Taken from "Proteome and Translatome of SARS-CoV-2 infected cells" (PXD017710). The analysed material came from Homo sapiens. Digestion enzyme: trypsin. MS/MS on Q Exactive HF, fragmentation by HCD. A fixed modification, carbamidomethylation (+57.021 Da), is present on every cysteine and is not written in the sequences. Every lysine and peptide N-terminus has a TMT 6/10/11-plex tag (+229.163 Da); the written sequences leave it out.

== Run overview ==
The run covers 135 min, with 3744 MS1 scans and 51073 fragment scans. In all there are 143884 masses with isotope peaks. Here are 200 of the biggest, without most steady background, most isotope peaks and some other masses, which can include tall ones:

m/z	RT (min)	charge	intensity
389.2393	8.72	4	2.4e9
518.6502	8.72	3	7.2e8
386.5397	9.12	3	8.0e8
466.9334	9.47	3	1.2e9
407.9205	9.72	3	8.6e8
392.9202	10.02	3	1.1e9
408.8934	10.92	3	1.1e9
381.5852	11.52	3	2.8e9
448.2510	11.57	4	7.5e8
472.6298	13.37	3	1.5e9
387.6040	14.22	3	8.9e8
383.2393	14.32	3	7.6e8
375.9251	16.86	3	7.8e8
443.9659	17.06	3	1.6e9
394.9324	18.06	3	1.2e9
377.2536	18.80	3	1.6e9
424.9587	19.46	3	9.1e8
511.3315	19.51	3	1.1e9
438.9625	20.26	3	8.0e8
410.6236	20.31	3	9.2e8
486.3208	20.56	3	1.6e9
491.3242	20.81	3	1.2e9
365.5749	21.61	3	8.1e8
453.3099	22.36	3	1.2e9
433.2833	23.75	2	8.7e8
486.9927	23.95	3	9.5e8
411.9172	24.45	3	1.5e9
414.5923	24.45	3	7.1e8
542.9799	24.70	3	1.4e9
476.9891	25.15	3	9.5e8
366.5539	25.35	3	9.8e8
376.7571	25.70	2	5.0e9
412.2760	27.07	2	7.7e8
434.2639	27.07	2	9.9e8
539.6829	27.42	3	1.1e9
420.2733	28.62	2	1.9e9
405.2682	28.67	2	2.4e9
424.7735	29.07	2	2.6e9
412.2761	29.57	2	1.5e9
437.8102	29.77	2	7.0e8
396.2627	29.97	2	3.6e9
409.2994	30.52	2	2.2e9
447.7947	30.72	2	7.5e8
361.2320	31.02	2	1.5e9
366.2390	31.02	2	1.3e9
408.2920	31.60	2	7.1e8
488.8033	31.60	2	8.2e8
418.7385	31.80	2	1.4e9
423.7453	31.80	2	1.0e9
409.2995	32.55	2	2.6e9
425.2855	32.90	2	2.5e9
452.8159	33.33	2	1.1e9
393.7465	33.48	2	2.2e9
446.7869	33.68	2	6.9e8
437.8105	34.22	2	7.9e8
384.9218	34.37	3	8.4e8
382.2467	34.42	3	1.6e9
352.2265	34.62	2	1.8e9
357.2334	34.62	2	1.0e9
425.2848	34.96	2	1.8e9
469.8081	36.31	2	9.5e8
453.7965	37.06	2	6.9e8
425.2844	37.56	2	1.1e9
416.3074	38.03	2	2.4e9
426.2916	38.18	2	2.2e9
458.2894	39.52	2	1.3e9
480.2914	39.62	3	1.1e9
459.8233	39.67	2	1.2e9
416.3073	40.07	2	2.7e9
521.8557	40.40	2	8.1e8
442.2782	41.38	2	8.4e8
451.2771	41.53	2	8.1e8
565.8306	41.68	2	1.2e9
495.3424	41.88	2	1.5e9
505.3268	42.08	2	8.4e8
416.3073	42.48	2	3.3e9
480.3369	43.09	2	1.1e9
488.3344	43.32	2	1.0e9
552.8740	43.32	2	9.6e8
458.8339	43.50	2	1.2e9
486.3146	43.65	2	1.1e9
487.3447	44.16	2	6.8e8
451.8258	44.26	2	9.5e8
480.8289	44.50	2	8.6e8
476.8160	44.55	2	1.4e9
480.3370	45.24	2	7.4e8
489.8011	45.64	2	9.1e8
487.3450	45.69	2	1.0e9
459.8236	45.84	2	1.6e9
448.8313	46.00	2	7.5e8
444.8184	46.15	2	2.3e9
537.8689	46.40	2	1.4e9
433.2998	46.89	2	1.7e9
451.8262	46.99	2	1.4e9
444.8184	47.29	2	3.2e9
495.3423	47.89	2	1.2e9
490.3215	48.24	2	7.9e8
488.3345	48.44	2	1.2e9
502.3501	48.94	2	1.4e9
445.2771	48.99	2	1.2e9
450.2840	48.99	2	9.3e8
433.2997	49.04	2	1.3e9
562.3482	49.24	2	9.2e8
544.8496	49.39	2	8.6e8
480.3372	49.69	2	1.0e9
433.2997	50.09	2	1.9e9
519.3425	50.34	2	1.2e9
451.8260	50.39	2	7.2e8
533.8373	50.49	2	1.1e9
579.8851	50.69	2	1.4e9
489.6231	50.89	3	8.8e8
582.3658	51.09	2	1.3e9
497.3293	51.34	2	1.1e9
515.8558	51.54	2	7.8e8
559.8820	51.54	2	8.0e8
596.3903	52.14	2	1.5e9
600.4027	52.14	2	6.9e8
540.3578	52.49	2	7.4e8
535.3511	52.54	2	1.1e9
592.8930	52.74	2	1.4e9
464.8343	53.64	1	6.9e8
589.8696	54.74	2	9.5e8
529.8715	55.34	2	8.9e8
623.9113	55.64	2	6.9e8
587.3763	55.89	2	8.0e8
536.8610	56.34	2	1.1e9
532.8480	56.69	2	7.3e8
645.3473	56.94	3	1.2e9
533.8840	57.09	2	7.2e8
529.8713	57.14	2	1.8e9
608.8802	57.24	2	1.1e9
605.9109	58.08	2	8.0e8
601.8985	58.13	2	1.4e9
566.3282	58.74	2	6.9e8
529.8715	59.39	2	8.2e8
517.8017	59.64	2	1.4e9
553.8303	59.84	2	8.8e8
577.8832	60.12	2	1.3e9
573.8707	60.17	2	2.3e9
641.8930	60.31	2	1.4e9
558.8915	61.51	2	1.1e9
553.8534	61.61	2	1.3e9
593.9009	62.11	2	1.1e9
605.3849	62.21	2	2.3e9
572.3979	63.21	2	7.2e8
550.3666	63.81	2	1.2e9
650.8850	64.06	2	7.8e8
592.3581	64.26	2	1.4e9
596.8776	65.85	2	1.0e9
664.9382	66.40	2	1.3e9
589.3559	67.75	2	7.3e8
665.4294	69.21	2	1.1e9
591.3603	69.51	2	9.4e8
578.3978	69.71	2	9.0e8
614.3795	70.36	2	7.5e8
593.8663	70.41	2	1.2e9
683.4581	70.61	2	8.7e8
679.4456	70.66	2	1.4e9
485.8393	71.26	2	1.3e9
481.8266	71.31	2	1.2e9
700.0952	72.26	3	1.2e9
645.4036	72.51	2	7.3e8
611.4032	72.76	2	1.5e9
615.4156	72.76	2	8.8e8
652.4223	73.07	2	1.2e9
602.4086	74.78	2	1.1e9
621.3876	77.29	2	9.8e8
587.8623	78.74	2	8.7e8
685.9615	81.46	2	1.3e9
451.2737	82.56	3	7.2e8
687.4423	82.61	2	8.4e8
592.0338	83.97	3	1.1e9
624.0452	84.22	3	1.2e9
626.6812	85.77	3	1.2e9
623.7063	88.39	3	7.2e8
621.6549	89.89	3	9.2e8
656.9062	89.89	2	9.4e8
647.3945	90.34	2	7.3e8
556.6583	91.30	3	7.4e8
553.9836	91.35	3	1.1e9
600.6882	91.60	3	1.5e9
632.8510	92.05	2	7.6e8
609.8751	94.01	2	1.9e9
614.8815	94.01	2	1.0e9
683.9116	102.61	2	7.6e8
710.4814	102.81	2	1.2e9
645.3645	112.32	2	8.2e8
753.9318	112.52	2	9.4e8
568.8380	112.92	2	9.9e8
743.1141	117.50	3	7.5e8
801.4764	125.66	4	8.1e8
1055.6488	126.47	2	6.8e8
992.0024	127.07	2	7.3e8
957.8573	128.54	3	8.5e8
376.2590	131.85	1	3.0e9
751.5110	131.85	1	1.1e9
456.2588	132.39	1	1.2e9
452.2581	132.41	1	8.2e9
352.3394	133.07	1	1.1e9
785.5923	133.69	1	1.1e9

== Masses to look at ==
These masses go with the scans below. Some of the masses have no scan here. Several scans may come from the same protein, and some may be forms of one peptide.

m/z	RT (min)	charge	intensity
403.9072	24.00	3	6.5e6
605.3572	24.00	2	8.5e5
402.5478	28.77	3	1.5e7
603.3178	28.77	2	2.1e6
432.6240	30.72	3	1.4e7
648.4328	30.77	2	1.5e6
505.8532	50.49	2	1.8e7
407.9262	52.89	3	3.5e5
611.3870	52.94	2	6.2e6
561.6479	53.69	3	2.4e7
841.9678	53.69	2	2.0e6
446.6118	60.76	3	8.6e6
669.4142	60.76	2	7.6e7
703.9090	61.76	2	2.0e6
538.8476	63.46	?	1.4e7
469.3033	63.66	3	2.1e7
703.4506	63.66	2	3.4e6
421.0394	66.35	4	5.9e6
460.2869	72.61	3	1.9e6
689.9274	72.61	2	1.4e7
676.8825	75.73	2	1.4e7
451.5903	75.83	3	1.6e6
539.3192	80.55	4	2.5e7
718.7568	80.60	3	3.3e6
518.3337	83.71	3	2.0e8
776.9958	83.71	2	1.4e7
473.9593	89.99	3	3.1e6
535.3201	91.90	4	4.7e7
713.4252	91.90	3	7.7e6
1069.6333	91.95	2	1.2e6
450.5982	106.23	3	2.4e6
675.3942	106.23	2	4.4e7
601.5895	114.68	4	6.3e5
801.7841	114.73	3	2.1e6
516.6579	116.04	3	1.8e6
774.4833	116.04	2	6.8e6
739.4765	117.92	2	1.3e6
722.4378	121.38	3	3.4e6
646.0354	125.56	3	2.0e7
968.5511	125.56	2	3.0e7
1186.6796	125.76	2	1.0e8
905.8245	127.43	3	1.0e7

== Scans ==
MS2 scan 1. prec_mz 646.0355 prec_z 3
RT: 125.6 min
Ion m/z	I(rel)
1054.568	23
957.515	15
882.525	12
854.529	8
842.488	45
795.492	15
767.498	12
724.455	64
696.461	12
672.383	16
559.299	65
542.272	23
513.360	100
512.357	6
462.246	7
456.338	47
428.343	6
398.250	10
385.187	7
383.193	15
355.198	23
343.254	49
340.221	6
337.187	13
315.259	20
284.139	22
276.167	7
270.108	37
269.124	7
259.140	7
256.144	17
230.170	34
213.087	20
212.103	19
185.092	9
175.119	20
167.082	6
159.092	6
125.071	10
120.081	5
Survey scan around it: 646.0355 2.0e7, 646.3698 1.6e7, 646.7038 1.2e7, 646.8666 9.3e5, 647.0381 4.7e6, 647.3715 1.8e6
Matches: {"LLGPNASPDGLIPWTR": 0.99}
From: Signal transducer and activator of transcription 1-alpha/beta (STAT1, P42224)
Marked peaks: 159.092: immonium W, 167.082: internal SP-H2O, 175.119: y1, 185.092: internal SP, 212.103: internal PN, 213.087: internal PD, 230.170: intact tag, 256.144: internal PW-CO, 259.140: y2-NH3, 269.124: internal GPN, 270.108: internal PDG, 276.167: y2, 284.139: internal PW, 315.259: a1, 343.254: b1, 383.193: internal PDGL, 385.187: internal PWT, 428.343: a2, 456.338: b2, 462.246: y3, 513.360: b3, 542.272: y4-NH3, 559.299: y4, 672.383: y5, 696.461: a5, 724.455: b5, 767.498: a6, 795.492: b6, 842.488: y7, 854.529: a7, 882.525: b7, 957.515: y8, 1054.568: y9

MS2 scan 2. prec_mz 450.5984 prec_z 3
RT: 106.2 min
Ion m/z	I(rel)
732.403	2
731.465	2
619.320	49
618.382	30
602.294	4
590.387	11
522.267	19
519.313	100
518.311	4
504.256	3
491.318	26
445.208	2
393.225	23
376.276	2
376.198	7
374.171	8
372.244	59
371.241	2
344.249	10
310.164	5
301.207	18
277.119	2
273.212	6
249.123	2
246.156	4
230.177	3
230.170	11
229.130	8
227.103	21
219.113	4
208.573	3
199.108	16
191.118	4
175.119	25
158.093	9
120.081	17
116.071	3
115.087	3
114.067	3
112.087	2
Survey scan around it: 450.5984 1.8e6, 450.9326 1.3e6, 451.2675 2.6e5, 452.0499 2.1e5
Matches: {"AAFVLPEFAR": 0.99}
From: Spermidine synthase (SRM, P19623)
Marked peaks: 112.087: immonium R-NH3, 120.081: immonium F, 158.093: y1-NH3, 175.119: y1, 191.118: internal AF-CO, 199.108: internal PE-CO, 219.113: internal AF, 227.103: internal PE, 229.130: y2-NH3, 230.170: intact tag, 246.156: y2, 249.123: internal EF-CO, 273.212: a1, 277.119: internal EF, 301.207: b1, 310.164: y5^2+, 344.249: a2, 372.244: b2, 374.171: internal PEF, 376.198: y3-NH3, 393.225: y3, 445.208: internal PEFA, 491.318: a3, 504.256: y4-H2O, 519.313: b3, 522.267: y4, 590.387: a4, 602.294: y5-NH3, 618.382: b4, 619.320: y5, 731.465: b5, 732.403: y6

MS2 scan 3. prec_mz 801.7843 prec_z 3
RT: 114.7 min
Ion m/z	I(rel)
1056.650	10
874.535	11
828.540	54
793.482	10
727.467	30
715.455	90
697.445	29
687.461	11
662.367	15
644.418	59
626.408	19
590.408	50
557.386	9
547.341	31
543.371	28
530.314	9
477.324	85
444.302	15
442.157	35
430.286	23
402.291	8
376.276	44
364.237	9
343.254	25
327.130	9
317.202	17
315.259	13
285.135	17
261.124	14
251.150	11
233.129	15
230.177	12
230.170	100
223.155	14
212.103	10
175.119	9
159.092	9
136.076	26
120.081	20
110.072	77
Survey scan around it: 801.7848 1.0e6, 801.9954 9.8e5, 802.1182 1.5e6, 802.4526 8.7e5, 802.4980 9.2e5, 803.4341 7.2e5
Matches: {"SILTAIPNDDPYFHITK": 0.99}
From: Conserved oligomeric Golgi complex subunit 8 (COG8, Q96MW5)
Marked peaks: 110.072: immonium H, 120.081: immonium F, 136.076: immonium Y, 212.103: internal PN, 223.155: internal HI-CO, 230.170: intact tag, 233.129: internal PY-CO, 251.150: internal HI, 261.124: internal PY, 285.135: internal FH, 317.202: b1, 327.130: internal PND, 364.237: y4^2+, 376.276: y1, 402.291: a2, 430.286: b2, 442.157: internal PNDD, 477.324: y2, 543.371: b3, 590.408: y3, 626.408: b4-H2O, 644.418: b4, 687.461: a5, 697.445: b5-H2O, 715.455: b5, 727.467: y4, 828.540: b6, 874.535: y5

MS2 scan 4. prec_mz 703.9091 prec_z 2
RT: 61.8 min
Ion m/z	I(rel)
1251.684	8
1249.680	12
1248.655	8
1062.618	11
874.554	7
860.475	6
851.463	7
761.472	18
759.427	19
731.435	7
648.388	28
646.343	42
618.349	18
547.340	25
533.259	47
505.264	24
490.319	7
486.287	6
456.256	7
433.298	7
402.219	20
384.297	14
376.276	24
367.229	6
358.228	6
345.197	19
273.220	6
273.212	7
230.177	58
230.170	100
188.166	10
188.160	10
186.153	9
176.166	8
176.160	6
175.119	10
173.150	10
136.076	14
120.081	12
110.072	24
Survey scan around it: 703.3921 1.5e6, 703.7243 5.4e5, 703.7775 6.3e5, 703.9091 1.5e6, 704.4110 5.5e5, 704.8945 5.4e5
Matches: {"QLM[+15.9949]IENGK": 0.90}
From: Very long chain fatty acid elongase 4 (ELOVL4, Q9GZR5)
Marked peaks: 230.170: intact tag, 358.228: b1, 376.276: y1, 433.298: y2, 547.340: y3, 618.349: b3, 731.435: b4, 860.475: b5

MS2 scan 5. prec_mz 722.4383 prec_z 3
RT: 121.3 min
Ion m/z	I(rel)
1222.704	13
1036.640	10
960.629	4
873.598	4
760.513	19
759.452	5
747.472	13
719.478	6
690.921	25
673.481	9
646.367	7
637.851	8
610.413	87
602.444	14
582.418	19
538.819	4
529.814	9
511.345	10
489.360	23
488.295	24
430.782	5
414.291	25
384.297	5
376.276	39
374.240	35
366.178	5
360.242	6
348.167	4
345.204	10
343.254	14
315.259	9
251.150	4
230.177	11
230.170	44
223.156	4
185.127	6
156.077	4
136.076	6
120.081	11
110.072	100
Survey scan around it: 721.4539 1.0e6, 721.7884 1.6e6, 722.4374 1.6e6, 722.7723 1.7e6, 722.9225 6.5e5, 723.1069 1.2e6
Matches: {"IAPVHIDTESISALIK": 0.99}
From: Sister chromatid cohesion protein PDS5 homolog B (PDS5B, Q9NTI5)
Marked peaks: 110.072: immonium H, 185.127: internal AL, 223.156: internal HI-CO, 230.170: intact tag, 251.150: internal HI, 315.259: a1, 343.254: b1, 366.178: internal HID, 374.240: b5^2+, 376.276: y1, 414.291: b2, 430.782: b6^2+, 488.295: b7^2+, 489.360: y2, 511.345: b3, 529.814: b8-H2O^2+, 538.819: b8^2+, 582.418: a4, 602.444: y3, 610.413: b4, 637.851: b10-H2O^2+, 673.481: y4, 719.478: a5, 747.472: b5, 760.513: y5, 873.598: y6, 960.629: y7

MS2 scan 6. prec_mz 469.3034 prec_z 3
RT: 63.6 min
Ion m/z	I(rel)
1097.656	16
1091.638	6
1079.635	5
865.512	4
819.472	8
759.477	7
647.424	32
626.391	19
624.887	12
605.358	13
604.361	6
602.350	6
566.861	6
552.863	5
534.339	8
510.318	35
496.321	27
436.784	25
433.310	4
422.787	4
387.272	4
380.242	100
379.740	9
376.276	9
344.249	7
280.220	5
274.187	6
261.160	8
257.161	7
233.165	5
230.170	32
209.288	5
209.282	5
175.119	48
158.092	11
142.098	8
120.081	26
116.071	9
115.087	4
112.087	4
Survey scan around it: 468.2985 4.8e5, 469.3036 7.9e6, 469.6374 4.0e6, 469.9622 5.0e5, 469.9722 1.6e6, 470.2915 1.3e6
Matches: {"KGDIFLVR": 0.99}
From: Transitional endoplasmic reticulum ATPase (VCP, P55072)
Marked peaks: 112.087: immonium R-NH3, 120.081: immonium F, 158.092: y1-NH3, 175.119: y1, 230.170: intact tag, 233.165: internal IF-CO, 257.161: y2-NH3, 261.160: internal IF, 274.187: y2, 380.242: b3^2+, 387.272: y3, 436.784: b4^2+, 510.318: b5^2+, 534.339: y4, 566.861: b6^2+, 647.424: y5, 759.477: b3, 819.472: y7

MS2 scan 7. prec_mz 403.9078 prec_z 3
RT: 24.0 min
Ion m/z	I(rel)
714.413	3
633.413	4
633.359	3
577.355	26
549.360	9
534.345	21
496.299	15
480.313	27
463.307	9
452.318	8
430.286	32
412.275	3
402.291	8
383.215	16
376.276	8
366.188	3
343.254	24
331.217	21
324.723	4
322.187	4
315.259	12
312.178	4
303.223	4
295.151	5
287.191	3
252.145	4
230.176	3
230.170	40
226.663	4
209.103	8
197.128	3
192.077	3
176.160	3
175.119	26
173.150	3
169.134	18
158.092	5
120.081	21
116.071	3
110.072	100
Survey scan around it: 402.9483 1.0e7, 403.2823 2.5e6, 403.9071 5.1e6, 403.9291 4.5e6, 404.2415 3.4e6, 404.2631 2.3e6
Matches: {"TVFHLAHR": 0.99}
From: Golgi-specific brefeldin A-resistance guanine nucleotide exchange factor 1 (GBF1, Q92538)
Marked peaks: 110.072: immonium H, 120.081: immonium F, 158.092: y1-NH3, 175.119: y1, 209.103: internal AH, 230.170: intact tag, 295.151: y2-NH3, 303.223: a1, 312.178: y2, 322.187: internal HLA, 331.217: b1, 366.188: y3-NH3, 383.215: y3, 402.291: a2, 412.275: b2-H2O, 430.286: b2, 496.299: y4, 549.360: a3, 577.355: b3, 633.359: y5, 714.413: b4

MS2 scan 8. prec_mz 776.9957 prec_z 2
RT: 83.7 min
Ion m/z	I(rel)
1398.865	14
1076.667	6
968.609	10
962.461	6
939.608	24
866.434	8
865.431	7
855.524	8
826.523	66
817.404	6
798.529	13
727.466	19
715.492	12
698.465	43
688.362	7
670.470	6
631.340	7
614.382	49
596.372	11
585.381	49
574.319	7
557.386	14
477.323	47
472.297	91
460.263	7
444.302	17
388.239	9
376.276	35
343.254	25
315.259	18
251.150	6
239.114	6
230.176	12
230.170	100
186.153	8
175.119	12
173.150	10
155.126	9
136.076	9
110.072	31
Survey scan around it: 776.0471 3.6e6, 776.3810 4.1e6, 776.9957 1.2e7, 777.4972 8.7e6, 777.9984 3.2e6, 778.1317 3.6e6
Matches: {"LEILQIHTK": 0.99}
From: Transitional endoplasmic reticulum ATPase (VCP, P55072)
Marked peaks: 110.072: immonium H, 230.170: intact tag, 239.114: internal HT, 251.150: internal IH, 315.259: a1, 343.254: b1, 376.276: y1, 444.302: a2, 472.297: b2, 477.323: y2, 557.386: a3, 585.381: b3, 596.372: y3-H2O, 614.382: y3, 670.470: a4, 698.465: b4, 727.466: y4, 798.529: a5, 826.523: b5, 855.524: y5, 939.608: b6, 968.609: y6, 1076.667: b7

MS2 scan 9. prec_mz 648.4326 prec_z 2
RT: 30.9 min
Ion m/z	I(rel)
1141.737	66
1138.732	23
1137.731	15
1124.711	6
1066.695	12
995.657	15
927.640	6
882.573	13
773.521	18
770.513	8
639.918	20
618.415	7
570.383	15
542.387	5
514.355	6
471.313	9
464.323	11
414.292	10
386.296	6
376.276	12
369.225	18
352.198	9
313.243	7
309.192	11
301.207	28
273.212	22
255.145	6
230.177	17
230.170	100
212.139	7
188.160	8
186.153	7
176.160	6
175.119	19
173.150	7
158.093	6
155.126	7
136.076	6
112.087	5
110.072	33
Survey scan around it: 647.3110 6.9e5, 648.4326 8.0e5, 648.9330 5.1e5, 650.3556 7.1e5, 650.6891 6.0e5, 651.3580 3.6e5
Matches: {"AIGVKPPR": 0.99}
From: Transitional endoplasmic reticulum ATPase (VCP, P55072)
Marked peaks: 112.087: immonium R-NH3, 158.093: y1-NH3, 175.119: y1, 230.170: intact tag, 255.145: y2-NH3, 273.212: a1, 301.207: b1, 352.198: y3-NH3, 369.225: y3, 386.296: a2, 414.292: b2, 464.323: b5^2+, 471.313: b3, 514.355: internal GVK, 542.387: a4, 570.383: b4, 639.918: prec-NH3^2+, 882.573: y6, 927.640: b5, 995.657: y7

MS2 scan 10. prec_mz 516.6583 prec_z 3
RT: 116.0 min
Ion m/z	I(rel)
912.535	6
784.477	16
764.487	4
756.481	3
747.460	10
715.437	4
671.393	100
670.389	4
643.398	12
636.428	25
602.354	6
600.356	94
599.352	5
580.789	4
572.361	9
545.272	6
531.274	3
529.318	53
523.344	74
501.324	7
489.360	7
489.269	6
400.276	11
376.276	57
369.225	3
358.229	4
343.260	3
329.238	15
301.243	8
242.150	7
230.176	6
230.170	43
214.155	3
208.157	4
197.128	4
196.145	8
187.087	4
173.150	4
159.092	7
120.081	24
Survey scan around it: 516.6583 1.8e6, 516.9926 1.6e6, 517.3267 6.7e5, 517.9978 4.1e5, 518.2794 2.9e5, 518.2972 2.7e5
Matches: {"VAEAALQIFK": 0.99}
From: Sister chromatid cohesion protein PDS5 homolog B (PDS5B, Q9NTI5)
Marked peaks: 120.081: immonium F, 214.155: internal LQ-CO, 230.170: intact tag, 242.150: internal LQ, 301.243: a1, 329.238: b1, 376.276: y1, 400.276: b2, 501.324: a3, 523.344: y2, 529.318: b3, 572.361: a4, 600.356: b4, 636.428: y3, 643.398: a5, 671.393: b5, 747.460: y4-NH3, 756.481: a6, 764.487: y4, 784.477: b6, 912.535: b7

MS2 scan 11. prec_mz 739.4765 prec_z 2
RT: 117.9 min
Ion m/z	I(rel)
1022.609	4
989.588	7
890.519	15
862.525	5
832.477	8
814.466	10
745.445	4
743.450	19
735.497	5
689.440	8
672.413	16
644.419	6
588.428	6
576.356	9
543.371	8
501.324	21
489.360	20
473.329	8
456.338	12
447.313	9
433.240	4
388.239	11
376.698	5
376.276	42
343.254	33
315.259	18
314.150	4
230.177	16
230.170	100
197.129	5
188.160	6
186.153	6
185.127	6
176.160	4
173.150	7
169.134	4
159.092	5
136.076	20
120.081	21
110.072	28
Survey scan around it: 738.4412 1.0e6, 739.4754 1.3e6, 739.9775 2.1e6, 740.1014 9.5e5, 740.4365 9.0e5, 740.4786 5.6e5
Matches: {"LLSEAFVIK": 0.99}
From: Tetratricopeptide repeat protein 7A (TTC7A, Q9ULT0)
Marked peaks: 120.081: immonium F, 230.170: intact tag, 315.259: a1, 343.254: b1, 376.276: y1, 456.338: b2, 489.360: y2, 543.371: b3, 588.428: y3, 644.419: a4, 672.413: b4, 735.497: y4, 743.450: b5, 862.525: a6, 890.519: b6, 989.588: b7, 1022.609: y7

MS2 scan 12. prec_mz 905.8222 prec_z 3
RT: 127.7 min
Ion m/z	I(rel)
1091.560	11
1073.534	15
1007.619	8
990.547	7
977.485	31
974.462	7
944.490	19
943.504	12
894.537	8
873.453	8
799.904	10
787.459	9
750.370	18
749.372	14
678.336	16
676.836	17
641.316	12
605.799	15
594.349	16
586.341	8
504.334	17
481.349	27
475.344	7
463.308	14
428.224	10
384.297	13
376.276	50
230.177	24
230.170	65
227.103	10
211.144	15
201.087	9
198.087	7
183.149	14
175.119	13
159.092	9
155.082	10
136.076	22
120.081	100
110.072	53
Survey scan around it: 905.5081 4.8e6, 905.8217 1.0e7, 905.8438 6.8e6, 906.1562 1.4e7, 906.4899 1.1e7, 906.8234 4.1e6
Matches: {"AVAN[+0.9840]ETGAFFFLINGPEIMSK": 0.85}
From: Transitional endoplasmic reticulum ATPase (VCP, P55072)
Marked peaks: 120.081: immonium F, 230.170: intact tag, 376.276: y1, 463.308: y2, 586.341: b4, 594.349: y3, 873.453: b7, 944.490: b8, 990.547: y7, 1091.560: b9

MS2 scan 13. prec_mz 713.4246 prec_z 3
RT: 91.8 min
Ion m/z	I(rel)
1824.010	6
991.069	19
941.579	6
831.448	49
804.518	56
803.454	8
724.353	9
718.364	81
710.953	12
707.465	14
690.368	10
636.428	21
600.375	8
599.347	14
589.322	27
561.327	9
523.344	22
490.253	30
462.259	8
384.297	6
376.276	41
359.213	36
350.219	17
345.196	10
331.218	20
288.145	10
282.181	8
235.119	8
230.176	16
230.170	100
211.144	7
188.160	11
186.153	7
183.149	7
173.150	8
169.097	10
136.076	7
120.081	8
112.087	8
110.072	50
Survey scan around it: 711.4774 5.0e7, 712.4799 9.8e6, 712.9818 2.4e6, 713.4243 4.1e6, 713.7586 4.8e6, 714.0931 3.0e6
Matches: {"EMVELPLRHPALFK": 0.99}
From: Transitional endoplasmic reticulum ATPase (VCP, P55072)
Marked peaks: 110.072: immonium H, 112.087: immonium R-NH3, 120.081: immonium F, 169.097: internal PA, 183.149: internal LP-CO, 211.144: internal LP, 230.170: intact tag, 235.119: internal HP, 282.181: internal PAL, 331.218: a1, 359.213: b1, 376.276: y1, 462.259: a2, 490.253: b2, 523.344: y2, 561.327: a3, 589.322: b3, 599.347: b8^2+, 636.428: y3, 690.368: a4, 707.465: y4, 710.953: y10^2+, 718.364: b4, 803.454: a5, 804.518: y5, 831.448: b5, 941.579: y6

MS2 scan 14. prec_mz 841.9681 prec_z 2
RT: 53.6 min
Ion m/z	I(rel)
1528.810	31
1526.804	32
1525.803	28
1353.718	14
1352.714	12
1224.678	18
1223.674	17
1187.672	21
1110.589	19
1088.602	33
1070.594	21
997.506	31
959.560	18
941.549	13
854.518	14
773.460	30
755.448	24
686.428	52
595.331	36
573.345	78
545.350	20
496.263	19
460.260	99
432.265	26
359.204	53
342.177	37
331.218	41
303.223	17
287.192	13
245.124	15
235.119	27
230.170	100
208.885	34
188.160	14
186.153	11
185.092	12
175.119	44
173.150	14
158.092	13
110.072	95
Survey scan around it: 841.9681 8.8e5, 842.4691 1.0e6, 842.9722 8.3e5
Matches: {"TELISVSEVHPSR": 0.99}
From: Signal transducer and activator of transcription 1-alpha/beta (STAT1, P42224)
Marked peaks: 110.072: immonium H, 158.092: y1-NH3, 175.119: y1, 185.092: internal PS, 230.170: intact tag, 235.119: internal HP, 245.124: y2-NH3, 303.223: a1, 331.218: b1, 342.177: y3-NH3, 359.204: y3, 432.265: a2, 460.260: b2, 496.263: y4, 545.350: a3, 573.345: b3, 595.331: y5, 686.428: b4, 755.448: b5-H2O, 773.460: b5, 854.518: b6-H2O, 941.549: b7-H2O, 959.560: b7, 997.506: y9, 1070.594: b8-H2O, 1088.602: b8, 1110.589: y10, 1187.672: b9, 1223.674: y11, 1224.678: y11 isotope, 1352.714: y12, 1353.718: y12 isotope

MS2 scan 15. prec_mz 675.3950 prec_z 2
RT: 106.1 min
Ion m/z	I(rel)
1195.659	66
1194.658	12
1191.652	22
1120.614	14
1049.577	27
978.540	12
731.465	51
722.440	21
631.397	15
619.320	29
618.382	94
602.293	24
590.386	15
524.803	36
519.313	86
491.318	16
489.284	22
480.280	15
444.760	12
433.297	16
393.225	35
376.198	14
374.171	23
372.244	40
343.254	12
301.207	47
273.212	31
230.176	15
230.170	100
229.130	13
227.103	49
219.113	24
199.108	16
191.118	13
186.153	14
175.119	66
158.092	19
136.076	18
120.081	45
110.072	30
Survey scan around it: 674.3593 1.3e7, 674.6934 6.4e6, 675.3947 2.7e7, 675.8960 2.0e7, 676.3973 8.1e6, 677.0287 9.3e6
The same neutral mass as scan 2, in a different charge state and at about the same time. Recurring here: scan 2's b1, b2, b3, b4, b5, y1, y3 and y5.
Matches: {"AAFVLPEFAR": 0.99}
From: Spermidine synthase (SRM, P19623)
Marked peaks: 120.081: immonium F, 158.092: y1-NH3, 175.119: y1, 191.118: internal AF-CO, 199.108: internal PE-CO, 219.113: internal AF, 227.103: internal PE, 229.130: y2-NH3, 230.170: intact tag, 273.212: a1, 301.207: b1, 372.244: b2, 374.171: internal PEF, 376.198: y3-NH3, 393.225: y3, 491.318: a3, 519.313: b3, 590.386: a4, 602.293: y5-NH3, 618.382: b4, 619.320: y5, 731.465: b5, 978.540: y8, 1049.577: y9

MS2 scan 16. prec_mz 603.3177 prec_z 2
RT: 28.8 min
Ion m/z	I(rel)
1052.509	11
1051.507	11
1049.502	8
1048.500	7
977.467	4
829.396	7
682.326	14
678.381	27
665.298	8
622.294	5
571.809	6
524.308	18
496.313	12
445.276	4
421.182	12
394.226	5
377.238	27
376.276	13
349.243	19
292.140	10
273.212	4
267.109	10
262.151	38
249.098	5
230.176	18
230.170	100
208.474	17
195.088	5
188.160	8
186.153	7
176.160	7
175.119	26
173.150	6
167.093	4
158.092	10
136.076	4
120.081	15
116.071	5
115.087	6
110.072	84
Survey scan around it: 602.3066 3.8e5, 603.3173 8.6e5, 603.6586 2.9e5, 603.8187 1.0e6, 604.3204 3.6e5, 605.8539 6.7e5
Matches: {"FFPGHESR": 0.99}
From: U3 small nucleolar RNA-associated protein 4 homolog (UTP4, Q969X6)
Marked peaks: 110.072: immonium H, 120.081: immonium F, 158.092: y1-NH3, 167.093: internal GH-CO, 175.119: y1, 195.088: internal GH, 230.170: intact tag, 249.098: internal HE-H2O, 262.151: y2, 267.109: internal HE, 292.140: internal PGH, 349.243: a1, 377.238: b1, 421.182: internal PGHE, 496.313: a2, 524.308: b2, 665.298: y6-NH3, 678.381: b4, 682.326: y6, 829.396: y7

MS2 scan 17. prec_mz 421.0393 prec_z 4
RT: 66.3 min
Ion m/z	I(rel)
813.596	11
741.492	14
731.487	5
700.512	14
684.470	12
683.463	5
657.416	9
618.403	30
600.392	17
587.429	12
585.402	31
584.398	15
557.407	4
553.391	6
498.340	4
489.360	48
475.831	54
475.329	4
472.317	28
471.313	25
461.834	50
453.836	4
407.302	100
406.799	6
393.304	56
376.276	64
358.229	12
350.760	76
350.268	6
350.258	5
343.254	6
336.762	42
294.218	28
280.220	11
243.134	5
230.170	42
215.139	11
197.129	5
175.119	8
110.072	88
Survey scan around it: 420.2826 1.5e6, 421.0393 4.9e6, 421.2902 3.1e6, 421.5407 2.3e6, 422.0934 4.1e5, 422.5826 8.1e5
Matches: {"KLIHLEIK": 0.90}
From: Dual specificity mitogen-activated protein kinase kinase 1 (MAP2K1, Q02750) (or a close relative)
Marked peaks: 110.072: immonium H, 215.139: internal LE-CO, 230.170: intact tag, 243.134: internal LE, 294.218: b1^2+, 350.760: b2^2+, 376.276: y1, 407.302: b3^2+, 475.831: b4^2+, 489.360: y2, 587.429: b1, 600.392: y3-H2O, 618.403: y3, 700.512: b2, 731.487: y4, 813.596: b3

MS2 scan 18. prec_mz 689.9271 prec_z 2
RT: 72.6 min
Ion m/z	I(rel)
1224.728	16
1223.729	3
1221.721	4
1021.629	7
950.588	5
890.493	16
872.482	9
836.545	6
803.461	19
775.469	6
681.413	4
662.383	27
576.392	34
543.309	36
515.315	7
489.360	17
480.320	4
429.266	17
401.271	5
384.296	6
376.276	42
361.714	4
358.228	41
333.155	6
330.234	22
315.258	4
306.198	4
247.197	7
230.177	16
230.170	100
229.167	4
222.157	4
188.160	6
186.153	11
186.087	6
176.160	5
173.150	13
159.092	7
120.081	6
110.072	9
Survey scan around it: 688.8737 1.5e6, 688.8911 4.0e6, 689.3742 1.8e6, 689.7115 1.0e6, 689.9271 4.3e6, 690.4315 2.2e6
Matches: {"QANFISIK": 0.99}
From: Transitional endoplasmic reticulum ATPase (VCP, P55072)
Marked peaks: 120.081: immonium F, 186.087: internal AN, 230.170: intact tag, 330.234: a1, 333.155: internal ANF, 358.228: b1, 376.276: y1, 401.271: a2, 429.266: b2, 489.360: y2, 515.315: a3, 543.309: b3, 576.392: y3, 681.413: prec-NH3^2+, 775.469: a5, 803.461: b5, 836.545: y5, 872.482: b6-H2O, 890.493: b6, 950.588: y6, 1021.629: y7

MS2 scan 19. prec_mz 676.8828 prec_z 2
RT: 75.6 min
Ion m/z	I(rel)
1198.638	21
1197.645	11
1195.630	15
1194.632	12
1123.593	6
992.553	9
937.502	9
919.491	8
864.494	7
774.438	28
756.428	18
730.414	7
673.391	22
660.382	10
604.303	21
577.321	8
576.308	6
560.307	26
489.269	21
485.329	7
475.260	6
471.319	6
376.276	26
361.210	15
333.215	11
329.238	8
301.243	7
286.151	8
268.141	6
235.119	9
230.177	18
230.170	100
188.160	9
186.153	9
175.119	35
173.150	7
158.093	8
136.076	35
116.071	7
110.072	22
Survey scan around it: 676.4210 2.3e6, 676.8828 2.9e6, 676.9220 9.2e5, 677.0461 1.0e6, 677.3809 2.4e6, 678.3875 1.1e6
Matches: {"MQALTYLQR": 0.99}
From: Golgi-specific brefeldin A-resistance guanine nucleotide exchange factor 1 (GBF1, Q92538)
Marked peaks: 136.076: immonium Y, 158.093: y1-NH3, 175.119: y1, 230.170: intact tag, 286.151: y2-NH3, 333.215: a1, 361.210: b1, 489.269: b2, 560.307: b3, 673.391: b4, 756.428: b5-H2O, 774.438: b5, 864.494: y7, 919.491: b6-H2O, 937.502: b6, 992.553: y8

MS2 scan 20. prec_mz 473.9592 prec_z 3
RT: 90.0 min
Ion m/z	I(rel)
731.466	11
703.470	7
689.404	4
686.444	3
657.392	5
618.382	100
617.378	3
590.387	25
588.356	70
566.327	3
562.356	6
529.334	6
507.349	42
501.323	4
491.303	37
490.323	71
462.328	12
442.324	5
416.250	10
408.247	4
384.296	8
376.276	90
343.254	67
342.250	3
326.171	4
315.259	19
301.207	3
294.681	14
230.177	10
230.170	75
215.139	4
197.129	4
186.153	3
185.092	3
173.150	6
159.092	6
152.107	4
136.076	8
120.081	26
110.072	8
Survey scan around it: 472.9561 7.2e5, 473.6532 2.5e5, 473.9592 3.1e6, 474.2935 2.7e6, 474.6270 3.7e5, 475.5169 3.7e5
Matches: {"LFQITPDK": 0.99}
From: U3 small nucleolar RNA-associated protein 4 homolog (UTP4, Q969X6)
Marked peaks: 120.081: immonium F, 197.129: internal IT-H2O, 215.139: internal IT, 230.170: intact tag, 294.681: y3^2+, 315.259: a1, 343.254: b1, 376.276: y1, 462.328: a2, 490.323: b2, 491.303: y2, 588.356: y3, 590.387: a3, 618.382: b3, 689.404: y4, 703.470: a4, 731.466: b4

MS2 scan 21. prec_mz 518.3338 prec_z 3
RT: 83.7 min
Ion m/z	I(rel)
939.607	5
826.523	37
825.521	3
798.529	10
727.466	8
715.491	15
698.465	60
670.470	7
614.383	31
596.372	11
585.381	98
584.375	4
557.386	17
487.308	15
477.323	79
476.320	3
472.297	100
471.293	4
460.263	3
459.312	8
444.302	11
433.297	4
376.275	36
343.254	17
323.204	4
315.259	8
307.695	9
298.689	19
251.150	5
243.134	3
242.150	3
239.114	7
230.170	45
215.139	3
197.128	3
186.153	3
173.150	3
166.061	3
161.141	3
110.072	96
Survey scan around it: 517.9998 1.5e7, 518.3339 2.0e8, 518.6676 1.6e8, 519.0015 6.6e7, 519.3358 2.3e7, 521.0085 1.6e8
The same neutral mass as scan 8, in a different charge state and at about the same time. Recurring here: scan 8's b3, b4, b5, b6, y1, y2, y3 and y4.
Matches: {"LEILQIHTK": 0.99}
From: Transitional endoplasmic reticulum ATPase (VCP, P55072)
Marked peaks: 110.072: immonium H, 215.139: internal EI-CO, 230.170: intact tag, 239.114: internal HT, 242.150: internal LQ, 243.134: internal EI, 251.150: internal IH, 298.689: y3-H2O^2+, 307.695: y3^2+, 315.259: a1, 343.254: b1, 376.275: y1, 444.302: a2, 459.312: y2-H2O, 472.297: b2, 477.323: y2, 557.386: a3, 585.381: b3, 596.372: y3-H2O, 614.383: y3, 670.470: a4, 698.465: b4, 727.466: y4, 798.529: a5, 826.523: b5, 939.607: b6

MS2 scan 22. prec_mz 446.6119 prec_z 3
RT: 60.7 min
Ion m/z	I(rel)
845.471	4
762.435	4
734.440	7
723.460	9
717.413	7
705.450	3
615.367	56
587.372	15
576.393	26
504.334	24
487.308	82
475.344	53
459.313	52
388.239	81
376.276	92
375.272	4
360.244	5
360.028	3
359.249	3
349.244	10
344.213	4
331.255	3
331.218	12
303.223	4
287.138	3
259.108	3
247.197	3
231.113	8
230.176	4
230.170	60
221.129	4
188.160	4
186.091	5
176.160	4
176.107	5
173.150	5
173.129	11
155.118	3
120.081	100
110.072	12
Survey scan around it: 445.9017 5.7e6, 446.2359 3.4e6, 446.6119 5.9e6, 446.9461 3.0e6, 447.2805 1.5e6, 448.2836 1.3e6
Matches: {"TGVQFTVK": 0.99}
From: Signal transducer and activator of transcription 1-alpha/beta (STAT1, P42224)
Marked peaks: 120.081: immonium F, 230.170: intact tag, 303.223: a1, 331.218: b1, 359.249: y1-NH3, 360.244: a2, 376.276: y1, 388.239: b2, 459.313: a3, 475.344: y2, 487.308: b3, 576.393: y3, 587.372: a4, 615.367: b4, 705.450: y4-H2O, 723.460: y4, 734.440: a5, 762.435: b5, 845.471: b6-H2O

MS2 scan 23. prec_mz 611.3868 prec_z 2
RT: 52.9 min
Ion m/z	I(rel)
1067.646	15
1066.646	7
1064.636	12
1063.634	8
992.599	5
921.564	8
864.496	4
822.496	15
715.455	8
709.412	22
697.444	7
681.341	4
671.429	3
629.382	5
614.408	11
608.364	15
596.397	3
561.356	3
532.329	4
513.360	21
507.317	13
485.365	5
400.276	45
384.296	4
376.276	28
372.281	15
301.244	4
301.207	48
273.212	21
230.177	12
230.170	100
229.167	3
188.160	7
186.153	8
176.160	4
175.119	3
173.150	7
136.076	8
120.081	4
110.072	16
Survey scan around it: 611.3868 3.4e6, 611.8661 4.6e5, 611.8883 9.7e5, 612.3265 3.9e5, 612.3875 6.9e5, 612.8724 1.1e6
Matches: {"AVITTMK": 0.99}
From: 3-ketodihydrosphingosine reductase (KDSR, Q06136)
Marked peaks: 230.170: intact tag, 273.212: a1, 301.207: b1, 372.281: a2, 376.276: y1, 400.276: b2, 485.365: a3, 507.317: y2, 513.360: b3, 596.397: b4-H2O, 608.364: y3, 614.408: b4, 697.444: b5-H2O, 709.412: y4, 715.455: b5, 822.496: y5, 921.564: y6

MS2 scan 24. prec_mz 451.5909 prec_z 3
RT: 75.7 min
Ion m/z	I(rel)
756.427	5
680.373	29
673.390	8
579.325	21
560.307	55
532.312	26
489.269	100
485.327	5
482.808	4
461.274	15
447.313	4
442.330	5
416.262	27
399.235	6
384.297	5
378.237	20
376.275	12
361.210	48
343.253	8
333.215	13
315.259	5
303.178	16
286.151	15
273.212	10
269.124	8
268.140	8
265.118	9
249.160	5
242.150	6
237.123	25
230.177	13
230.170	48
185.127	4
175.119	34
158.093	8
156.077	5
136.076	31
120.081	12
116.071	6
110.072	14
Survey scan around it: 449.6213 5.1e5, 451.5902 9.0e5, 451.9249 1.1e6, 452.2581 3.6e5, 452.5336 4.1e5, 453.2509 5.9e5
Same neutral mass as scan 19, in a different charge state and at about the same time. Shared peaks include scan 19's b1, b2, b3, b4 and y1.
Matches: {"MQALTYLQR": 0.99}
From: Golgi-specific brefeldin A-resistance guanine nucleotide exchange factor 1 (GBF1, Q92538)
Marked peaks: 136.076: immonium Y, 158.093: y1-NH3, 175.119: y1, 185.127: internal AL, 230.170: intact tag, 237.123: internal TY-CO, 242.150: internal LQ, 265.118: internal TY, 286.151: y2-NH3, 303.178: y2, 333.215: a1, 361.210: b1, 399.235: y3-NH3, 416.262: y3, 461.274: a2, 489.269: b2, 532.312: a3, 560.307: b3, 579.325: y4, 673.390: b4, 680.373: y5, 756.427: b5-H2O

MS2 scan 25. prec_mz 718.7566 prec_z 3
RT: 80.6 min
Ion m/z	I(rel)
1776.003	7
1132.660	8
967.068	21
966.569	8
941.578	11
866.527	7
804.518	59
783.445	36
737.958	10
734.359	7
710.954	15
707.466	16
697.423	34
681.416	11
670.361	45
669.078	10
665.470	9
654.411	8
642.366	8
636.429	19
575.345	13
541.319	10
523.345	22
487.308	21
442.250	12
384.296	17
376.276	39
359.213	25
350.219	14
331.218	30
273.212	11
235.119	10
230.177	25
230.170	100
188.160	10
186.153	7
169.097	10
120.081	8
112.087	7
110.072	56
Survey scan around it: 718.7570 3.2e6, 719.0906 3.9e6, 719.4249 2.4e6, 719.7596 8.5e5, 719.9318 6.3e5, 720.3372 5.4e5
Relative to scan 13, this peptide measures about 16.00 Da heavier. Shared peaks include that scan's b1, y1, y2, y3, y4, y5, y6 and y10^2+. Shifted by that mass: scan 13's b4 to 734.359.
Matches: {"EM[+15.9949]VELPLRHPALFK": 0.99}
From: Transitional endoplasmic reticulum ATPase (VCP, P55072)
Marked peaks: 110.072: immonium H, 112.087: immonium R-NH3, 120.081: immonium F, 230.170: intact tag, 331.218: a1, 359.213: b1, 376.276: y1, 442.250: b2-CH4SO, 523.345: y2, 541.319: b3-CH4SO, 636.429: y3, 654.411: y9^2+, 670.361: b4-CH4SO, 697.423: prec-CH4SO^3+, 707.466: y4, 710.954: y10^2+, 734.359: b4, 783.445: b5-CH4SO, 804.518: y5, 941.578: y6

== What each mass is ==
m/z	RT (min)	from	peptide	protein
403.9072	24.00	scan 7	TVFHLAHR	GBF1
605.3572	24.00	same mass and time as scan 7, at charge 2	TVFHLAHR	GBF1
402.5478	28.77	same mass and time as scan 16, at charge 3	FFPGHESR	UTP4
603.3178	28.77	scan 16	FFPGHESR	UTP4
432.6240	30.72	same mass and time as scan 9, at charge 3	AIGVKPPR	VCP
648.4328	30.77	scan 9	AIGVKPPR	VCP
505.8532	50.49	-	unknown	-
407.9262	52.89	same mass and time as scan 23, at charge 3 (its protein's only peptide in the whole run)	AVITTMK	KDSR (rests on one peptide)
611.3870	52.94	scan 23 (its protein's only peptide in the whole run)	AVITTMK	KDSR (rests on one peptide)
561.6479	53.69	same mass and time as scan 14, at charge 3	TELISVSEVHPSR	STAT1
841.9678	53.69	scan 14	TELISVSEVHPSR	STAT1
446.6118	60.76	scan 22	TGVQFTVK	STAT1
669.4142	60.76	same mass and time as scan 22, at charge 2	TGVQFTVK	STAT1
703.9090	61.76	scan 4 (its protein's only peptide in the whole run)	QLM[+15.9949]IENGK	ELOVL4 (rests on one peptide)
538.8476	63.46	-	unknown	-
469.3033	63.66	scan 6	KGDIFLVR	VCP
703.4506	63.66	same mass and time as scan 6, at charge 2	KGDIFLVR	VCP
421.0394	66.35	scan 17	KLIHLEIK	MAP2K1 (or a close relative)
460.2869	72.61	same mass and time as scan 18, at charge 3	QANFISIK	VCP
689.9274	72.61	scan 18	QANFISIK	VCP
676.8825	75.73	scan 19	MQALTYLQR	GBF1
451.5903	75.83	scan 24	MQALTYLQR	GBF1
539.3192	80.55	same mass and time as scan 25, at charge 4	EM[+15.9949]VELPLRHPALFK	VCP
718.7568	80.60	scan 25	EM[+15.9949]VELPLRHPALFK	VCP
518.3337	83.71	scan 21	LEILQIHTK	VCP
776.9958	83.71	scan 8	LEILQIHTK	VCP
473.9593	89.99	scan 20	LFQITPDK	UTP4
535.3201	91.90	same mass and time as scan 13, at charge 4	EMVELPLRHPALFK	VCP
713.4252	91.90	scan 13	EMVELPLRHPALFK	VCP
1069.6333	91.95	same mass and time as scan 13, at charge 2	EMVELPLRHPALFK	VCP
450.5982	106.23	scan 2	AAFVLPEFAR	SRM
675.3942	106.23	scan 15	AAFVLPEFAR	SRM
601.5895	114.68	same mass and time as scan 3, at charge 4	SILTAIPNDDPYFHITK	COG8
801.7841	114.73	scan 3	SILTAIPNDDPYFHITK	COG8
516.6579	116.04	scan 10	VAEAALQIFK	PDS5B
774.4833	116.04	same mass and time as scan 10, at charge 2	VAEAALQIFK	PDS5B
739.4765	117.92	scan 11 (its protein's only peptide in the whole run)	LLSEAFVIK	TTC7A (rests on one peptide)
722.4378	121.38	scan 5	IAPVHIDTESISALIK	PDS5B
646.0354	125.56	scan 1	LLGPNASPDGLIPWTR	STAT1
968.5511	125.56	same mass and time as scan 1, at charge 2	LLGPNASPDGLIPWTR	STAT1
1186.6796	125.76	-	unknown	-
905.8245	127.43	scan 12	AVAN[+0.9840]ETGAFFFLINGPEIMSK	VCP

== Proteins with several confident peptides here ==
- Scans 1, 14 and 22: 3 peptides of Signal transducer and activator of transcription 1-alpha/beta (STAT1, P42224). These scans cover residues 337-344, 526-541 and 704-716 of its 750 residues.
- Scans 5 and 10: 2 peptides of Sister chromatid cohesion protein PDS5 homolog B (PDS5B, Q9NTI5). These scans cover residues 608-623 and 684-693 of its 1447 residues.
- Scans 6, 8, 9, 12, 13, 18, 21 and 25: 6 peptides of Transitional endoplasmic reticulum ATPase (VCP, P55072). These scans cover residues 148-155, 218-239, 257-277, 378-386 and 536-543 of its 806 residues.
- Scans 7, 19 and 24: 2 peptides of Golgi-specific brefeldin A-resistance guanine nucleotide exchange factor 1 (GBF1, Q92538). These scans cover residues 1012-1019 and 1563-1571 of its 1860 residues.
- Scans 16 and 20: 2 peptides of U3 small nucleolar RNA-associated protein 4 homolog (UTP4, Q969X6). These scans cover residues 54-61 and 127-134 of its 686 residues.